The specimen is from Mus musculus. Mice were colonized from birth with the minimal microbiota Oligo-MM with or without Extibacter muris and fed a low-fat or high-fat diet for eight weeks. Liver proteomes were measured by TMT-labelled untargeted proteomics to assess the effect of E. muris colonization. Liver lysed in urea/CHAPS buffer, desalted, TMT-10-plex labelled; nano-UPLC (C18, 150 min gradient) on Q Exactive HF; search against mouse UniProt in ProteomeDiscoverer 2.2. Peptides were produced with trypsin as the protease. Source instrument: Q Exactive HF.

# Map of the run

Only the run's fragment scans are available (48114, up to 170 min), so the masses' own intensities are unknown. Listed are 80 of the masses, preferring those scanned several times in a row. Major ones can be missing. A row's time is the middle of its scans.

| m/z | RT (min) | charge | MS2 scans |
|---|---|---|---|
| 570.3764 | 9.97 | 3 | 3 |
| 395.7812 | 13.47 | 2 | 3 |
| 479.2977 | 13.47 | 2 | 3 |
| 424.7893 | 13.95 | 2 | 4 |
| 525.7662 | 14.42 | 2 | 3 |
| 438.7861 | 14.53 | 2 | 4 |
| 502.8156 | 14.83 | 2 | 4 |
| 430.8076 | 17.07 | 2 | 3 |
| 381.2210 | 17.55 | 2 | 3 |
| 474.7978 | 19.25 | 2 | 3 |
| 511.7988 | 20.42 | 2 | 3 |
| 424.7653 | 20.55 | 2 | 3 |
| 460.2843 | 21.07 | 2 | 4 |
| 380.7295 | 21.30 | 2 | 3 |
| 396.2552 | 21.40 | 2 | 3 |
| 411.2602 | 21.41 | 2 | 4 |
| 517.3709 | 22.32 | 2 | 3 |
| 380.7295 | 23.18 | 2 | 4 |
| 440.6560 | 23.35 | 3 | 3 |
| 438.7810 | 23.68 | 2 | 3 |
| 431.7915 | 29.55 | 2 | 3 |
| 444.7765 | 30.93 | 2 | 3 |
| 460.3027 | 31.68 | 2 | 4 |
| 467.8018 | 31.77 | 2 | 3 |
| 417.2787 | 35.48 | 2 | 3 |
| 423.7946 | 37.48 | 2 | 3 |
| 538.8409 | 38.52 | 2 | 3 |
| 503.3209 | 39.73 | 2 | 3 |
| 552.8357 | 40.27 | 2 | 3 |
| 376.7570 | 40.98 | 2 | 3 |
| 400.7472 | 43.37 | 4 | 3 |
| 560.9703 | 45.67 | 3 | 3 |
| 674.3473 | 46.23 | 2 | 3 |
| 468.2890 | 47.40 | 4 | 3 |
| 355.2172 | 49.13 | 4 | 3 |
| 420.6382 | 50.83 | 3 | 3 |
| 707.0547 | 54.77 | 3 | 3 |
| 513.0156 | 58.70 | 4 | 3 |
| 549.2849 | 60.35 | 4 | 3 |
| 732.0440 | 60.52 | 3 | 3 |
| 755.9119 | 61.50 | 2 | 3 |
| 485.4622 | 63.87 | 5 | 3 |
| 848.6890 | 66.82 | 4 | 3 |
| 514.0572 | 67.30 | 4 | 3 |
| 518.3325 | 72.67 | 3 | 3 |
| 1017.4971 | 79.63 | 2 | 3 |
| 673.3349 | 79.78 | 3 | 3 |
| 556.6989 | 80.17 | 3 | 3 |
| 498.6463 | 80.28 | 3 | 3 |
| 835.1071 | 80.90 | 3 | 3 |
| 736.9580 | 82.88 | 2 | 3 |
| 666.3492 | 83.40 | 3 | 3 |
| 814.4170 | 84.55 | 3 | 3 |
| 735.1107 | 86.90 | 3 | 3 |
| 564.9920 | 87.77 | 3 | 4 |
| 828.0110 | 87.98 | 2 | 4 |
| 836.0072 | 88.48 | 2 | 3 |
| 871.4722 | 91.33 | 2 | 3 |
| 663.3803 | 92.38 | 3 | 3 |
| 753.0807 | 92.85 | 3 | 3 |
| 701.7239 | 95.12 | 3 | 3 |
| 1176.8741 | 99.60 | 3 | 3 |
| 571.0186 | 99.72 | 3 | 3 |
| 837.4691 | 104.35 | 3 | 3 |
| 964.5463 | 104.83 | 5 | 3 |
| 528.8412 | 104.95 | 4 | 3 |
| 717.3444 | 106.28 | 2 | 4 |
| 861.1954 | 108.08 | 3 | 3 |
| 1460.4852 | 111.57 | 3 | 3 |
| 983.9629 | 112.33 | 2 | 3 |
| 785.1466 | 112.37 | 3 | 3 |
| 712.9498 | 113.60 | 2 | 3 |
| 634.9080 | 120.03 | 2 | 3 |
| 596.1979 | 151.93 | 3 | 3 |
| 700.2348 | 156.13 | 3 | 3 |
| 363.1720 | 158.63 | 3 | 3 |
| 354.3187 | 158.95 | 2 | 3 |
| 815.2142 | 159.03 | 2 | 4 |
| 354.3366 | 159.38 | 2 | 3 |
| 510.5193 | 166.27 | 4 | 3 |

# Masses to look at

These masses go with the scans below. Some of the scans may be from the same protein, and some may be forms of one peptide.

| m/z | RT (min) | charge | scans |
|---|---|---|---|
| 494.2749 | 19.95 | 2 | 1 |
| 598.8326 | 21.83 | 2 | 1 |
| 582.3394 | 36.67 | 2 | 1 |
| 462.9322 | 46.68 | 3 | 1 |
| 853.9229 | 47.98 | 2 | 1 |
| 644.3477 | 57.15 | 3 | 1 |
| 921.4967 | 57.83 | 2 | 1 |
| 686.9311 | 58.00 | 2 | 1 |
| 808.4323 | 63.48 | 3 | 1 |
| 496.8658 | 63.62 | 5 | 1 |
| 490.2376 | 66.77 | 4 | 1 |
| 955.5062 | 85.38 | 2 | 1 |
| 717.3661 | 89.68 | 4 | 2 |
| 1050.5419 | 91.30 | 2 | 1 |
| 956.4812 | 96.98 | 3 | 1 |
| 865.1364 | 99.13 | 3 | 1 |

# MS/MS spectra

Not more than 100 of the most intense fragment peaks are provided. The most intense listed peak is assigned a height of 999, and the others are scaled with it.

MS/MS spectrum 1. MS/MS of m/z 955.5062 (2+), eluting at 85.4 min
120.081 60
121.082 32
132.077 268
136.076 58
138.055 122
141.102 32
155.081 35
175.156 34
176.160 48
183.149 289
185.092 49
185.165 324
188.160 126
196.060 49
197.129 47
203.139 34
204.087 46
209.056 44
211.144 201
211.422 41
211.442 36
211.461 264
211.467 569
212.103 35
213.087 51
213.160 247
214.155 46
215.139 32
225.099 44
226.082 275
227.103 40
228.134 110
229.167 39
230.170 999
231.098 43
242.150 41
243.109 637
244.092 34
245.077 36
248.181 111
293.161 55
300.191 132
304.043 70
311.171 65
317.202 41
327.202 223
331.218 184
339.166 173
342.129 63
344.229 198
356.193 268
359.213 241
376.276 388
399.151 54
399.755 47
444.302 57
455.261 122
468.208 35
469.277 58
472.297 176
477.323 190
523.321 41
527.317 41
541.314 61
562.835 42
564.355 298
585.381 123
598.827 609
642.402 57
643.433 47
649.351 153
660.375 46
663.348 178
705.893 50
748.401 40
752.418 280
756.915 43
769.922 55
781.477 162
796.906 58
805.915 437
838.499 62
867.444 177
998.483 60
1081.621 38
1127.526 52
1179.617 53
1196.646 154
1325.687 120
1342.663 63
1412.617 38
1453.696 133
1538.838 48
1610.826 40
Interpreted peaks: y2 at 203.139, intact tag at 230.170, y3 at 300.191, a1 at 331.218, int PED at 342.129, b1 at 359.213, int GPED at 399.151, a2 at 444.302, b2 at 472.297, b8++ at 541.314, b3 at 585.381, b9++ at 598.827, b4 at 642.402, b10++ at 663.348, b12++ at 748.401, b5-NH3 at 781.477, b13-H2O++ at 796.906, b13++ at 805.915, b6-NH3 at 838.499, b8 at 1081.621, b9-NH3 at 1179.617, b9 at 1196.646, b10 at 1325.687, b13 at 1610.826
Putative peptide: (tmt)-ELLGRGPEDEIGDPLA
Reliability: 99%
From: Prolow-density lipoprotein receptor-related protein 1 (Lrp1, Q91ZX7)

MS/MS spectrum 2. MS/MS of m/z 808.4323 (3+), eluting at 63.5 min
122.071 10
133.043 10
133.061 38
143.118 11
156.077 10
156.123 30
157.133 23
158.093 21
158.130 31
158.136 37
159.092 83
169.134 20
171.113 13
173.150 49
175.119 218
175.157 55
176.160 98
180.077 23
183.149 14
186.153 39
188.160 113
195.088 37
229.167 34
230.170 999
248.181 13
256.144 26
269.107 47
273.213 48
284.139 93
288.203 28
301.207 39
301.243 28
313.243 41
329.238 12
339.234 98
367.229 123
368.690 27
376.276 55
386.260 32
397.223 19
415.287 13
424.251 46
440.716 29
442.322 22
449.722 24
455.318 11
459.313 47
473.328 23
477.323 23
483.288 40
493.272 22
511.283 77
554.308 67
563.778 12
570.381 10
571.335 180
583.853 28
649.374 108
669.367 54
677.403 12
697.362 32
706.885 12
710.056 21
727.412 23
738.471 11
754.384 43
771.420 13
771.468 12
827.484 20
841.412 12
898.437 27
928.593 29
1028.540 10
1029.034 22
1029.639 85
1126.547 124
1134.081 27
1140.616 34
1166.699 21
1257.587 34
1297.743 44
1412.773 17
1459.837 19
Interpreted peaks: int GL-CO at 143.118, y1-NH3 at 158.093, immonium W at 159.092, int GL at 171.113, y1 at 175.119, intact tag at 230.170, b3++ at 256.144, int MH at 269.107, int PW at 284.139, y2 at 288.203, a1 at 339.234, b1 at 367.229, b5-H2O++ at 368.690, int PWI at 397.223, b2 at 424.251, b7-H2O++ at 440.716, b7++ at 449.722, int K(tmt)P at 455.318, int TK(tmt) at 459.313, a3 at 483.288, b3-H2O at 493.272, b3 at 511.283, y4-NH3 at 554.308, b9++ at 563.778, y4 at 571.335, y7++ at 583.853, y8++ at 649.374, a4 at 669.367, b4 at 697.362, y9++ at 706.885, int MHTK(tmt) at 727.412, b5 at 754.384, b6 at 841.412, b7 at 898.437, y5 at 928.593, y16++ at 1029.034, y6 at 1029.639, b9 at 1126.547, y7 at 1166.699, b10 at 1257.587, y8 at 1297.743, y9 at 1412.773
Putative peptide: (tmt)-HGSWGSGLDMHTK(tmt)PWIR
Reliability: 99%
From: Betaine--homocysteine S-methyltransferase 1 (Bhmt, O35490)

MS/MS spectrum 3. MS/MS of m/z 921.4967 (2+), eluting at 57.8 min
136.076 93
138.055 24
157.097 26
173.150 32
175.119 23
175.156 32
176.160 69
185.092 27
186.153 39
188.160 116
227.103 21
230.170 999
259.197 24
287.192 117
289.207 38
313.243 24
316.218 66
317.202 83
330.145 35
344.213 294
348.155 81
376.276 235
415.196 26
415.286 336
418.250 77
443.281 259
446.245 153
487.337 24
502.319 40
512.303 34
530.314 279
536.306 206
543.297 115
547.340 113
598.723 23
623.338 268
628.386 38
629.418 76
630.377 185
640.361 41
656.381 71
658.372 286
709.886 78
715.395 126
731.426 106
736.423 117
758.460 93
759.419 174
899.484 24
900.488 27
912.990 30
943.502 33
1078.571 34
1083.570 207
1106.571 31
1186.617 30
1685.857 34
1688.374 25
Interpreted peaks: immonium Y at 136.076, int GV at 157.097, int PS at 185.092, intact tag at 230.170, a1 at 259.197, b1 at 287.192, a2 at 316.218, int PSY-H2O at 330.145, b2 at 344.213, int PSY at 348.155, y1 at 376.276, a3 at 415.286, b3 at 443.281, a4 at 502.319, b4-H2O at 512.303, b4 at 530.314, y2 at 536.306, y3 at 623.338, a5 at 630.377, b5-H2O at 640.361, b5 at 658.372, a6 at 731.426, y4 at 736.423, b6 at 759.419, y5 at 899.484, y5 13C at 900.488, precursor-NH3++ at 912.990, b8 at 943.502, a9 at 1078.571, y7 at 1083.570, b9 at 1106.571
Putative peptide: (tmt)-GGVSQTPSYLSC(cam)K(tmt)
Reliability: 99%
From: Betaine--homocysteine S-methyltransferase 1 (Bhmt, O35490)

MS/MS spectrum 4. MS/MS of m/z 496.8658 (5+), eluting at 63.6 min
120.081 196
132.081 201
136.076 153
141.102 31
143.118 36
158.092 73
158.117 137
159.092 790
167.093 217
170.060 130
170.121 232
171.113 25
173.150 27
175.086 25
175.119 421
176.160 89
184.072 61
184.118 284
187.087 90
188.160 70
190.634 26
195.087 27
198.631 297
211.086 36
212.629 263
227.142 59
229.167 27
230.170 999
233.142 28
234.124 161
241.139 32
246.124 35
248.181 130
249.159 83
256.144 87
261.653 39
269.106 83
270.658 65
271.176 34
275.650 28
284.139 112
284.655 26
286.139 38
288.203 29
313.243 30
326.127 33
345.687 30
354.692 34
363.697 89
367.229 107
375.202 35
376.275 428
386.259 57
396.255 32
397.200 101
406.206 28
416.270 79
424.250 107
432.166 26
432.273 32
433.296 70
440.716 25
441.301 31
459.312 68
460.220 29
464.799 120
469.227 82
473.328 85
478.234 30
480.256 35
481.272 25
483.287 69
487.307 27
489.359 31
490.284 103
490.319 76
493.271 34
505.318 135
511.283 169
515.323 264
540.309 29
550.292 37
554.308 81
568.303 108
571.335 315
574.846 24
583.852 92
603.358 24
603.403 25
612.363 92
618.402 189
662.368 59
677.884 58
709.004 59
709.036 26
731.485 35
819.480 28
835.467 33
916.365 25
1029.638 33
Interpreted peaks: y1-NH3 at 158.092, immonium W at 159.092, y1 at 175.119, b1++ at 184.118, b2++ at 212.629, intact tag at 230.170, b3++ at 256.144, y2-NH3 at 271.176, int GLD at 286.139, y2 at 288.203, b1 at 367.229, a2 at 396.255, b2 at 424.250, b7-H2O++ at 440.716, y5++ at 464.799, a3 at 483.287, b3 at 511.283, y6++ at 515.323, y4-NH3 at 554.308, y4 at 571.335, y7-H2O++ at 603.358, y7++ at 612.363, y8++ at 677.884, y6 at 1029.638
Putative peptide: (tmt)-HGSWGSGLDMH(cam)TK(tmt)PWIR
Reliability: 35%
Runners-up: (tmt)-H(cam)GSWGSGLDMHTK(tmt)PWIR, 30%
From: Betaine--homocysteine S-methyltransferase 1 (Bhmt, O35490), if the peptide is right

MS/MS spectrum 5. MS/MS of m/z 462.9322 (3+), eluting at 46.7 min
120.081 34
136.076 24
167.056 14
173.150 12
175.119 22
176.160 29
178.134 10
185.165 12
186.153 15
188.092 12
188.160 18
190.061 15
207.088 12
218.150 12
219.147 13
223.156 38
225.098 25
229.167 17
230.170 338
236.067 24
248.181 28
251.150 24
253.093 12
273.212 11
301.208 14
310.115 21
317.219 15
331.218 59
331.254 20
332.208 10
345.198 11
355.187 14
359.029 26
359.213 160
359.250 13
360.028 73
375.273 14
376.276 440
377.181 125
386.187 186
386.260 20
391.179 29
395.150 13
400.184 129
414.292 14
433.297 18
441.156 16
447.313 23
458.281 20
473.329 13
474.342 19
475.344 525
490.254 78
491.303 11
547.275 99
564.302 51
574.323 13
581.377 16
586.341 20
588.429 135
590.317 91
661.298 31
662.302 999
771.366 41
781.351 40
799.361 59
Interpreted peaks: int HL-CO at 223.156, int DH-CO at 225.098, intact tag at 230.170, int HL at 251.150, int DH at 253.093, int GDH at 310.115, a1 at 331.218, b1 at 359.213, y1-NH3 at 359.250, y1 at 376.276, b5-H2O++ at 391.179, b5++ at 400.184, int MGDH at 441.156, y2 at 475.344, b2 at 490.254, b3 at 547.275, y3 at 588.429, b4 at 662.302, a5 at 771.366, b5-H2O at 781.351, b5 at 799.361
Putative peptide: (tmt)-EMGDHLVK(tmt)
Reliability: 99%
From: 4-hydroxyphenylpyruvate dioxygenase (Hpd, P49429)

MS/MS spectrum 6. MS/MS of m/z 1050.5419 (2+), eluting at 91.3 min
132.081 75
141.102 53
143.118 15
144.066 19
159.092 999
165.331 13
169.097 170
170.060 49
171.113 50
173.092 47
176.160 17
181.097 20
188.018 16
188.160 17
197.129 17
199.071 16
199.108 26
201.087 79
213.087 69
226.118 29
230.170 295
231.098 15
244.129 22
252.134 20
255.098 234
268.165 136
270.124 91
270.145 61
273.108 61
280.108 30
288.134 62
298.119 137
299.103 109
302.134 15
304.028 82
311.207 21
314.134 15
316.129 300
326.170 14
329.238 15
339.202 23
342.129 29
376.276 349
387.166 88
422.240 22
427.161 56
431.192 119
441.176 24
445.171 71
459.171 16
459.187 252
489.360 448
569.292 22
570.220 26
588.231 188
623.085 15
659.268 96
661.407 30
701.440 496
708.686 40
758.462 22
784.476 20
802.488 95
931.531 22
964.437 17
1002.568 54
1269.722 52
Interpreted peaks: int PA-CO at 141.102, int AV-CO at 143.118, b1 at 144.066, immonium W at 159.092, int PA at 169.097, int AV at 171.113, int AT at 173.092, int TP-H2O at 181.097, int TP at 199.108, int EA at 201.087, int PD at 213.087, int AAT-H2O at 226.118, intact tag at 230.170, int ET at 231.098, int AAT at 244.129, int ATP-H2O at 252.134, b2-H2O at 255.098, int PAV at 268.165, int ATP at 270.145, b2 at 273.108, int EW-CO at 288.134, int EW-H2O at 298.119, int AET at 302.134, int TPD at 314.134, int EW at 316.129, int PDI at 326.170, int PAVA at 339.202, y1 at 376.276, int WEA at 387.166, int EWE-H2O at 427.161, a3 at 431.192, b3-H2O at 441.176, int EWE at 445.171, b3 at 459.187, y2 at 489.360, int PAVAET at 569.292, b4-H2O at 570.220, b4 at 588.231, b5 at 659.268, y4 at 701.440, y5-H2O at 784.476, y5 at 802.488, y6 at 931.531, y7 at 1002.568, y10 at 1269.722
Putative peptide: (ac)-TEWEAATPAVAETPDIK(tmt)
Reliability: 99%
From: Small ribosomal subunit protein uS7 (Rps5, P97461)

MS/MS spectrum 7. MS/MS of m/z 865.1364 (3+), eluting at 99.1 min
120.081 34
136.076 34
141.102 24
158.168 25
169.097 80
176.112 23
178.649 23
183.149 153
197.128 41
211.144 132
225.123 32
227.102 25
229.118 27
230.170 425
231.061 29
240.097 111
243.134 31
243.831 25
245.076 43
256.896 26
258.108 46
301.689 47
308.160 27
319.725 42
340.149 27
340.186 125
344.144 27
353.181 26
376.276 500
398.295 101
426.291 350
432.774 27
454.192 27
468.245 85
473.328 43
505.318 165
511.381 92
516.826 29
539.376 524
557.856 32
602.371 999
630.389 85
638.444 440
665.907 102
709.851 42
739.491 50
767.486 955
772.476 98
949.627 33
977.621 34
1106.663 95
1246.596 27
Interpreted peaks: int PL-CO at 183.149, int PL at 211.144, int LE-H2O at 225.123, int EP at 227.102, int VE at 229.118, intact tag at 230.170, int DD at 231.061, int EQ-H2O at 240.097, int LE at 243.134, int DE at 245.076, int EQ at 258.108, y3++ at 301.689, int EPL at 340.186, int LDD at 344.144, y1 at 376.276, a2 at 398.295, b2 at 426.291, int PLEQ at 468.245, y2 at 505.318, a3 at 511.381, b3 at 539.376, y3 at 602.371, b4 at 638.444, a5 at 739.491, b5 at 767.486, y5 at 772.476, a7 at 949.627, b7 at 977.621, b8 at 1106.663, y9 at 1246.596
Putative peptide: (tmt)-PVIVEPLEQLDDEDGLPEK(tmt)
Reliability: 99%
From: Splicing factor, proline- and glutamine-rich (Sfpq, Q8VIJ6)

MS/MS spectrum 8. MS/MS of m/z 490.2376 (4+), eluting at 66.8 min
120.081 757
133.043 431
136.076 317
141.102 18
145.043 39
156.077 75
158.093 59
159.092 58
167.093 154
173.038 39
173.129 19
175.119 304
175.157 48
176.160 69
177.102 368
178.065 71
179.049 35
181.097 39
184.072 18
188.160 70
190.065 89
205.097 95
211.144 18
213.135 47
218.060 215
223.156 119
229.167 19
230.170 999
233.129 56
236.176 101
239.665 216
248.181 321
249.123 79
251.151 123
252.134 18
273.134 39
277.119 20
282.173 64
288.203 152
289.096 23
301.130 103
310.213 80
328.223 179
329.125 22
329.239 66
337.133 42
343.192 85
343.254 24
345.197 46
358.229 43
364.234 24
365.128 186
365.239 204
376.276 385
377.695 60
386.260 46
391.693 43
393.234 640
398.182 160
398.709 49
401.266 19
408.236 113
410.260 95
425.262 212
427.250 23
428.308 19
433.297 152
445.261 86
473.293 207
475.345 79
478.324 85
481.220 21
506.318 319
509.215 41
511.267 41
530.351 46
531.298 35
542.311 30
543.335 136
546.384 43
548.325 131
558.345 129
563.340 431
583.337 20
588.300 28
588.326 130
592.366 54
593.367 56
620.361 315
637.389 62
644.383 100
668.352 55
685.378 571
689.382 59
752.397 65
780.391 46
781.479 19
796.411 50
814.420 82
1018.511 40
Interpreted peaks: immonium F at 120.081, immonium C(cam) at 133.043, immonium Y at 136.076, y1-NH3 at 158.093, y1 at 175.119, int GF-CO at 177.102, int GC(cam)-CO at 190.065, int GF at 205.097, y3++ at 213.135, int GC(cam) at 218.060, int HI-CO at 223.156, intact tag at 230.170, int FE-CO at 249.123, int HI at 251.151, int YH-CO at 273.134, int FE at 277.119, y2 at 288.203, int YH at 301.130, y5++ at 343.192, int C(cam)GF at 365.128, a1 at 365.239, b1 at 393.234, int PYH at 398.182, y6-H2O++ at 398.709, y3-NH3 at 408.236, y3 at 425.262, a2 at 478.324, b2 at 506.318, int PYHI at 511.267, b3 at 563.340, y4 at 588.326, a4 at 592.366, b4 at 620.361, y5-NH3 at 668.352, y5 at 685.378, a5 at 752.397, b5 at 780.391, y6-H2O at 796.411, y6 at 814.420, y8 at 1018.511
Putative peptide: (tmt)-YIGGC(cam)C(cam)GFEPYHIR
Reliability: 99%
From: Betaine--homocysteine S-methyltransferase 1 (Bhmt, O35490) (or a close relative)

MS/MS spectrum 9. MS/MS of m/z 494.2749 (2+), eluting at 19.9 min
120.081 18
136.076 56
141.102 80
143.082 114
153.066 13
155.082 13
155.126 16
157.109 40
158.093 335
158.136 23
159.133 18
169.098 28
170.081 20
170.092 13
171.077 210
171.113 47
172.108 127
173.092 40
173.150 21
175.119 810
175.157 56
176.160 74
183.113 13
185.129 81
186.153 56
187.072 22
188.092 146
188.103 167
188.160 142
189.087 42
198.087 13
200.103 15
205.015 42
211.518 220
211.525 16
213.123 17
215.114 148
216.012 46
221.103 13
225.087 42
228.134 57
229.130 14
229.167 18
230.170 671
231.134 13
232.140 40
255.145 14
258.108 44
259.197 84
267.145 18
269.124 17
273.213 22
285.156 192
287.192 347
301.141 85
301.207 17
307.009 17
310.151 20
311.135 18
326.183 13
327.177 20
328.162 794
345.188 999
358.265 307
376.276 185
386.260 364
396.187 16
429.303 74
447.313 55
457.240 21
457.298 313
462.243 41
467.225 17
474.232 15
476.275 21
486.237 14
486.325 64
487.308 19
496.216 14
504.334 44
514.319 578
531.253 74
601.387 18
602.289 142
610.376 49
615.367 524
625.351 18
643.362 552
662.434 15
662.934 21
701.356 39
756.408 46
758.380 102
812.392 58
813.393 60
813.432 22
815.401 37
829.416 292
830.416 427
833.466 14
Interpreted peaks: int P(ox)G-CO at 143.082, y1-H2O at 157.109, y1-NH3 at 158.093, int P(ox)G at 171.077, int VA at 171.113, y1 at 175.119, int GE at 187.072, y2-NH3 at 215.114, int VAG at 228.134, intact tag at 230.170, y2 at 232.140, int AGE at 258.108, a1 at 259.197, b1 at 287.192, y3-H2O at 327.177, y3-NH3 at 328.162, y3 at 345.188, a2 at 358.265, b2 at 386.260, a3 at 429.303, b3 at 457.298, y4 at 474.232, a4 at 486.325, b4 at 514.319, y5 at 531.253, y6 at 602.289, a5 at 615.367, b5-H2O at 625.351, b5 at 643.362, y7 at 701.356, b6 at 756.408, b7 at 813.432
Putative peptide: (tmt)-GVAGEP(ox)GR
Reliability: 90%
From: Collagen alpha-1(III) chain (Col3a1, P08121)

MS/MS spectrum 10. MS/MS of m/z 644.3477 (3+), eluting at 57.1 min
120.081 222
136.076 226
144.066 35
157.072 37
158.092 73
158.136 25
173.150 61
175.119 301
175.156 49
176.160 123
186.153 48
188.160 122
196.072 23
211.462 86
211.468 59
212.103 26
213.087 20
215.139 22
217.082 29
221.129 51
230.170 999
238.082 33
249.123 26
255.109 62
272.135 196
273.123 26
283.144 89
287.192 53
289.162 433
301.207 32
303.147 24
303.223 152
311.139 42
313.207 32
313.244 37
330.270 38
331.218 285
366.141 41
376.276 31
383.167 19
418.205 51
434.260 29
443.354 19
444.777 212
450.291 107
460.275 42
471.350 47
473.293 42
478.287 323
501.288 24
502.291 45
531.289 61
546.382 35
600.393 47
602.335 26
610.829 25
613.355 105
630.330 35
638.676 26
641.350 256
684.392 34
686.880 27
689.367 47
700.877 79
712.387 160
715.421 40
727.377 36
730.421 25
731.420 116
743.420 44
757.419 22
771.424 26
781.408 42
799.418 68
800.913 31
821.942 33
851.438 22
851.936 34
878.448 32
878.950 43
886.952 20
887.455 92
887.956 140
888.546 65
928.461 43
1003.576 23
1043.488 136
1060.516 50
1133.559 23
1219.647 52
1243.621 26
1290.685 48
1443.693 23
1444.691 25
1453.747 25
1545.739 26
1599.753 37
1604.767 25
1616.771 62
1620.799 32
Interpreted peaks: immonium F at 120.081, immonium Y at 136.076, y1-NH3 at 158.092, y1 at 175.119, int SE at 217.082, intact tag at 230.170, y2-NH3 at 272.135, int FY-CO at 283.144, y2 at 289.162, a1 at 303.223, int FY at 311.139, b1 at 331.218, y3 at 418.205, int K(tmt)L-CO at 443.354, y5++ at 444.777, a2 at 450.291, b2-H2O at 460.275, int K(tmt)L at 471.350, int DK(tmt) at 473.293, b2 at 478.287, y6++ at 502.291, y4 at 531.289, int K(tmt)LE at 600.393, int EDK(tmt) at 602.335, a3 at 613.355, precursor-NH3+++ at 638.676, b3 at 641.350, a4 at 684.392, int SEDK(tmt) at 689.367, b8++ at 700.877, b4 at 712.387, int EDK(tmt)L at 715.421, y10++ at 727.377, b9++ at 757.419, a5 at 771.424, b5-H2O at 781.408, b5 at 799.418, y11++ at 800.913, b10++ at 821.942, y5 at 888.546, b6 at 928.461, y6 at 1003.576, b7 at 1043.488, y8 at 1219.647, y9 at 1290.685, y10 at 1453.747
Putative peptide: (tmt)-TFYASEDK(tmt)LENR
Reliability: 99%
From: Betaine--homocysteine S-methyltransferase 1 (Bhmt, O35490)

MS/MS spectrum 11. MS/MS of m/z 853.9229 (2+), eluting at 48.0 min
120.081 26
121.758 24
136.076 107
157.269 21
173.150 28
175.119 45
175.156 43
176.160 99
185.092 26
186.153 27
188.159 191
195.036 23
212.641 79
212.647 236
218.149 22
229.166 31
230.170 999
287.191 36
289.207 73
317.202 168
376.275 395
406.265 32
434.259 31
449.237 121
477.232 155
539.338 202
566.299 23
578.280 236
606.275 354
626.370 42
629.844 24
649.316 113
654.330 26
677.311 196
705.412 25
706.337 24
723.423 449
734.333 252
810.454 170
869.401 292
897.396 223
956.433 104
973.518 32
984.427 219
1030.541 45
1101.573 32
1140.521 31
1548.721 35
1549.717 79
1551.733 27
Interpreted peaks: immonium Y at 136.076, int SP at 185.092, intact tag at 230.170, a1 at 289.207, b1 at 317.202, y1 at 376.275, a2 at 449.237, b2 at 477.232, y2 at 539.338, a3 at 578.280, b3 at 606.275, y3 at 626.370, a4 at 649.316, b4 at 677.311, y4-H2O at 705.412, a5 at 706.337, y4 at 723.423, b5 at 734.333, y5 at 810.454, a6 at 869.401, b6 at 897.396, a7 at 956.433, y6 at 973.518, b7 at 984.427, y7 at 1030.541, y8 at 1101.573
Putative peptide: (tmt)-SC(cam)EAGYSPSYK(tmt)
Reliability: 99%
From: Cathepsin B (Ctsb, P10605)

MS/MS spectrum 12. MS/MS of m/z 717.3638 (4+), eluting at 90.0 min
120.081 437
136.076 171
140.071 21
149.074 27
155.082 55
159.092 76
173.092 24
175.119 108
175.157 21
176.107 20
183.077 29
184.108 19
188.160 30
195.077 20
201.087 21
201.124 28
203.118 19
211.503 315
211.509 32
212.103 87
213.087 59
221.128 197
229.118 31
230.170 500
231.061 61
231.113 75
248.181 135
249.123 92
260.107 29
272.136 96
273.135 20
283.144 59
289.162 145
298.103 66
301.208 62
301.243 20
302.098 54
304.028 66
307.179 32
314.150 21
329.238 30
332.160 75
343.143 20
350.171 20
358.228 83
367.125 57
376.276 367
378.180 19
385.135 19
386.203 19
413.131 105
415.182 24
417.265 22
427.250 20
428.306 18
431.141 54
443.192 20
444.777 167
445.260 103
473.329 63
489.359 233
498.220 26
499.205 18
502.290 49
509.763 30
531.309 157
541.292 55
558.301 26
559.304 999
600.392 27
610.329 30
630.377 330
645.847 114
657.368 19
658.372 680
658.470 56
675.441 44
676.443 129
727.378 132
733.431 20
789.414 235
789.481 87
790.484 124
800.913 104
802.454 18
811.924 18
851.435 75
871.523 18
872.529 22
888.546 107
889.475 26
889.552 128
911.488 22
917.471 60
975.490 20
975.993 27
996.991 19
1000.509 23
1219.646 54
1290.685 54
Compared with scan 10, this peptide measures about 935.40 Da heavier. Shared peaks include that scan's y2, y5, y5++, y6++, y8, y9, y10++ and y11++.
Interpreted peaks: immonium F at 120.081, immonium Y at 136.076, y1 at 175.119, int TF-CO at 221.128, intact tag at 230.170, int TF-H2O at 231.113, int TF at 249.123, int MQ at 260.107, y2-NH3 at 272.136, y2 at 289.162, b1 at 301.208, int TFT-H2O at 332.160, int TFT at 350.171, b2 at 358.228, a3 at 417.265, b3-H2O at 427.250, y5++ at 444.777, b3 at 445.260, y6++ at 502.290, a4 at 531.309, b4-H2O at 541.292, y7-NH3++ at 558.301, b4 at 559.304, int K(tmt)LE at 600.392, y8++ at 610.329, a5 at 630.377, y9++ at 645.847, b5 at 658.372, y10++ at 727.378, b6 at 789.414, y11++ at 800.913, y12++ at 851.435, y5-NH3 at 871.523, y5 at 888.546, a7 at 889.475, b7 at 917.471, y14++ at 975.490, y14++ 13C at 975.993, b8-H2O at 1000.509, y8 at 1219.646, y9 at 1290.685
Putative peptide: (tmt)-AGSNVMQTFTFYASEDK(tmt)LENR
Reliability: 99%
From: Betaine--homocysteine S-methyltransferase 1 (Bhmt, O35490)

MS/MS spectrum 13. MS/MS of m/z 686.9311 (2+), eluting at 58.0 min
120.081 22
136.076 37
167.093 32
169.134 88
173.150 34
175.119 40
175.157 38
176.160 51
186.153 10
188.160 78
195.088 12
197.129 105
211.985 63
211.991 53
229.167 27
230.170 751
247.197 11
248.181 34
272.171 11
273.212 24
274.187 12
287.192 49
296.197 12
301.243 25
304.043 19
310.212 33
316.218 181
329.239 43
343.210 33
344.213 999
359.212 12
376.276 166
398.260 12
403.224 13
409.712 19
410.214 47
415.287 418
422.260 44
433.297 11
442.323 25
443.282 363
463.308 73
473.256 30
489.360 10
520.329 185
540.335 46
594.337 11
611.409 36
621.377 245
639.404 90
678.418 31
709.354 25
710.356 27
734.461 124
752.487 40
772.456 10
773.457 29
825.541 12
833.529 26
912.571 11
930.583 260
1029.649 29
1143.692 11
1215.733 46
Interpreted peaks: int VP-CO at 169.134, int VP at 197.129, intact tag at 230.170, int VPV at 296.197, int PVI at 310.212, a1 at 316.218, b1 at 344.213, y1 at 376.276, a2 at 415.287, b2 at 443.282, y2 at 463.308, y3 at 520.329, b3 at 540.335, a4 at 611.409, y4 at 621.377, b4 at 639.404, precursor-NH3++ at 678.418, y5 at 734.461, b5 at 752.487, y6 at 833.529, y7-H2O at 912.571, y7 at 930.583, y8 at 1029.649
Putative peptide: (tmt)-NVPVITGSK(tmt)
Reliability: 99%
From: Prohibitin 1 (Phb1, P67778)

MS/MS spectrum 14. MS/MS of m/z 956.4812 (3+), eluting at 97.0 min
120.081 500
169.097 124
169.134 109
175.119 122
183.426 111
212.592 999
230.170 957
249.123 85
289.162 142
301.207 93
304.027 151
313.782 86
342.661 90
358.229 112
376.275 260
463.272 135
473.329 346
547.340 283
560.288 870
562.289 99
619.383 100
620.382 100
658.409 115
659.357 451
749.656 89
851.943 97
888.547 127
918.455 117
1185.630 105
Against scan 12, the neutral mass is about 1.00 Da heavier. The peaks in common include scan 12's b1, b2, y1, y2 and y5. Moved by the same mass: scan 12's b4 to 560.288, b5 to 659.357, b7 to 918.455.
Interpreted peaks: immonium F at 120.081, y1 at 175.119, intact tag at 230.170, y2 at 289.162, b1 at 301.207, b2 at 358.229, b4 at 560.288, b5 at 659.357, y5 at 888.547, b7 at 918.455
Putative peptide: (tmt)-AGSN(deam)VMQTFTFYASEDK(tmt)LENR
Reliability: 90%
From: Betaine--homocysteine S-methyltransferase 1 (Bhmt, O35490)

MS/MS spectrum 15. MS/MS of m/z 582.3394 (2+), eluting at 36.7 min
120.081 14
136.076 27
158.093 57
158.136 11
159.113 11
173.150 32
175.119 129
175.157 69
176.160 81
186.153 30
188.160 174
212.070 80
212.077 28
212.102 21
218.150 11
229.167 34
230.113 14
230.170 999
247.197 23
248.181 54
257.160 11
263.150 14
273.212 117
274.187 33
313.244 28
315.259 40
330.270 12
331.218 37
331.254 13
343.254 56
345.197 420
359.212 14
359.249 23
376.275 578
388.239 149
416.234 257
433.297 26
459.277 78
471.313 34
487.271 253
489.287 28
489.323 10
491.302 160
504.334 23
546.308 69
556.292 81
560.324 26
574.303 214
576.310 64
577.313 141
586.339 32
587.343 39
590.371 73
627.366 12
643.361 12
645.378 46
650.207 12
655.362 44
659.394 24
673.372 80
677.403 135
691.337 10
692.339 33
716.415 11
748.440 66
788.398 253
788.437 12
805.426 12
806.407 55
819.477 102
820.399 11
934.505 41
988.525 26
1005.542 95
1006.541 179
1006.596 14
Interpreted peaks: int AAS-H2O at 212.102, int AAS at 230.113, intact tag at 230.170, b1 at 345.197, y1-NH3 at 359.249, y1 at 376.275, a2 at 388.239, b2 at 416.234, a3 at 459.277, b3 at 487.271, y2 at 491.302, a4 at 546.308, b4-H2O at 556.292, b4 at 574.303, y3 at 590.371, a5 at 645.378, b5-H2O at 655.362, y4-H2O at 659.394, b5 at 673.372, y4 at 677.403, y5 at 748.440, b6 at 788.398, y6 at 819.477
Putative peptide: (tmt)-DAASVDK(tmt)
Reliability: 99%
From: Heterogeneous nuclear ribonucleoprotein D-like (Hnrnpdl, Q9Z130)

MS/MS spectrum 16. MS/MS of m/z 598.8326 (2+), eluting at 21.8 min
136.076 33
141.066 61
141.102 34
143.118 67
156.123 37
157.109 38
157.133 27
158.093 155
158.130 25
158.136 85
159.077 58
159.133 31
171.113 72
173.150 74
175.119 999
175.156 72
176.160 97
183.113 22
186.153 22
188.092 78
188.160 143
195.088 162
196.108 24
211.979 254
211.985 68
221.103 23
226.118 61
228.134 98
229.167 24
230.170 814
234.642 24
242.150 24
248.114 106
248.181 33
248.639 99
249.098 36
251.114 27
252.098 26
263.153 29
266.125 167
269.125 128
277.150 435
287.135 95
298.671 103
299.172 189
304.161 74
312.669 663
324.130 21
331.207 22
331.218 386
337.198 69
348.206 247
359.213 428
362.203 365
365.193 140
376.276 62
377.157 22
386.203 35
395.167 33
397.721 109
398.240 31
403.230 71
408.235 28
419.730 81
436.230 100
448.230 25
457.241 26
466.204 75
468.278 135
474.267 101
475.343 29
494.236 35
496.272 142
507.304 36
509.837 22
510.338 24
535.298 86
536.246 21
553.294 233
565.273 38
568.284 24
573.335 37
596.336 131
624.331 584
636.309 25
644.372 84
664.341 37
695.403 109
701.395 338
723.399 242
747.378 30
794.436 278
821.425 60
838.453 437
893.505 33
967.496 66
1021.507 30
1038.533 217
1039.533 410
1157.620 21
Interpreted peaks: int AV-CO at 143.118, y1-H2O at 157.109, y1-NH3 at 158.093, int AV at 171.113, y1 at 175.119, int HG at 195.088, int GAV at 228.134, intact tag at 230.170, int AVA at 242.150, int HGA at 266.125, y2-NH3 at 287.135, int GAVA at 299.172, y2 at 304.161, b4++ at 312.669, a1 at 331.218, b1 at 359.213, b5++ at 362.203, int HGAV at 365.193, y3-NH3 at 386.203, b6++ at 397.721, y3 at 403.230, y8++ at 419.730, y4-NH3 at 457.241, a2 at 468.278, y4 at 474.267, b2 at 496.272, b3 at 553.294, y5 at 573.335, a4 at 596.336, b4 at 624.331, y6 at 644.372, a5 at 695.403, y7 at 701.395, b5 at 723.399, b6 at 794.436, y8-NH3 at 821.425, y8 at 838.453, b7 at 893.505
Putative peptide: (tmt)-EHGAVAVER
Reliability: 99%
From: NSFL1 cofactor p47 (Nsfl1c, Q9CZ44)

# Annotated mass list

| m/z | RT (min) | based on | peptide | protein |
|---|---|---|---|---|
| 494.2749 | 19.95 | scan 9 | (tmt)-GVAGEP(ox)GR | Col3a1 |
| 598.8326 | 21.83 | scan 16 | (tmt)-EHGAVAVER | Nsfl1c |
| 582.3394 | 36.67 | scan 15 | (tmt)-DAASVDK(tmt) | Hnrnpdl |
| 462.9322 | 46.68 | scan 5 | (tmt)-EMGDHLVK(tmt) | Hpd |
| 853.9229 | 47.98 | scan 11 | (tmt)-SC(cam)EAGYSPSYK(tmt) | Ctsb |
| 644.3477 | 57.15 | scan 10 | (tmt)-TFYASEDK(tmt)LENR | Bhmt |
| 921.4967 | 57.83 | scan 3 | (tmt)-GGVSQTPSYLSC(cam)K(tmt) | Bhmt |
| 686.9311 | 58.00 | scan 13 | (tmt)-NVPVITGSK(tmt) | Phb1 |
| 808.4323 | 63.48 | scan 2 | (tmt)-HGSWGSGLDMHTK(tmt)PWIR | Bhmt |
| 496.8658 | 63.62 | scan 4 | (tmt)-HGSWGSGLDMH(cam)TK(tmt)PWIR (only a guess) | Bhmt, if the peptide is right |
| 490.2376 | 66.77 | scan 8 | (tmt)-YIGGC(cam)C(cam)GFEPYHIR | Bhmt (or a close relative) |
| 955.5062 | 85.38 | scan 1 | (tmt)-ELLGRGPEDEIGDPLA | Lrp1 |
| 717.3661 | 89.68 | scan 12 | (tmt)-AGSNVMQTFTFYASEDK(tmt)LENR | Bhmt |
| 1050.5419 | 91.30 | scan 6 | (ac)-TEWEAATPAVAETPDIK(tmt) | Rps5 |
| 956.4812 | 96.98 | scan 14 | (tmt)-AGSN(deam)VMQTFTFYASEDK(tmt)LENR | Bhmt |
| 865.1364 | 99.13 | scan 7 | (tmt)-PVIVEPLEQLDDEDGLPEK(tmt) | Sfpq |

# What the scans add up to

- Scans 2, 3, 8, 10, 12 and 14: 5 peptides of Betaine--homocysteine S-methyltransferase 1 (Bhmt, O35490). These scans cover residues 66-86, 120-132, 295-308 and 328-344 of its 407 residues. 1 of the peptides could also come from a close relative. Scan 4 may belong here too.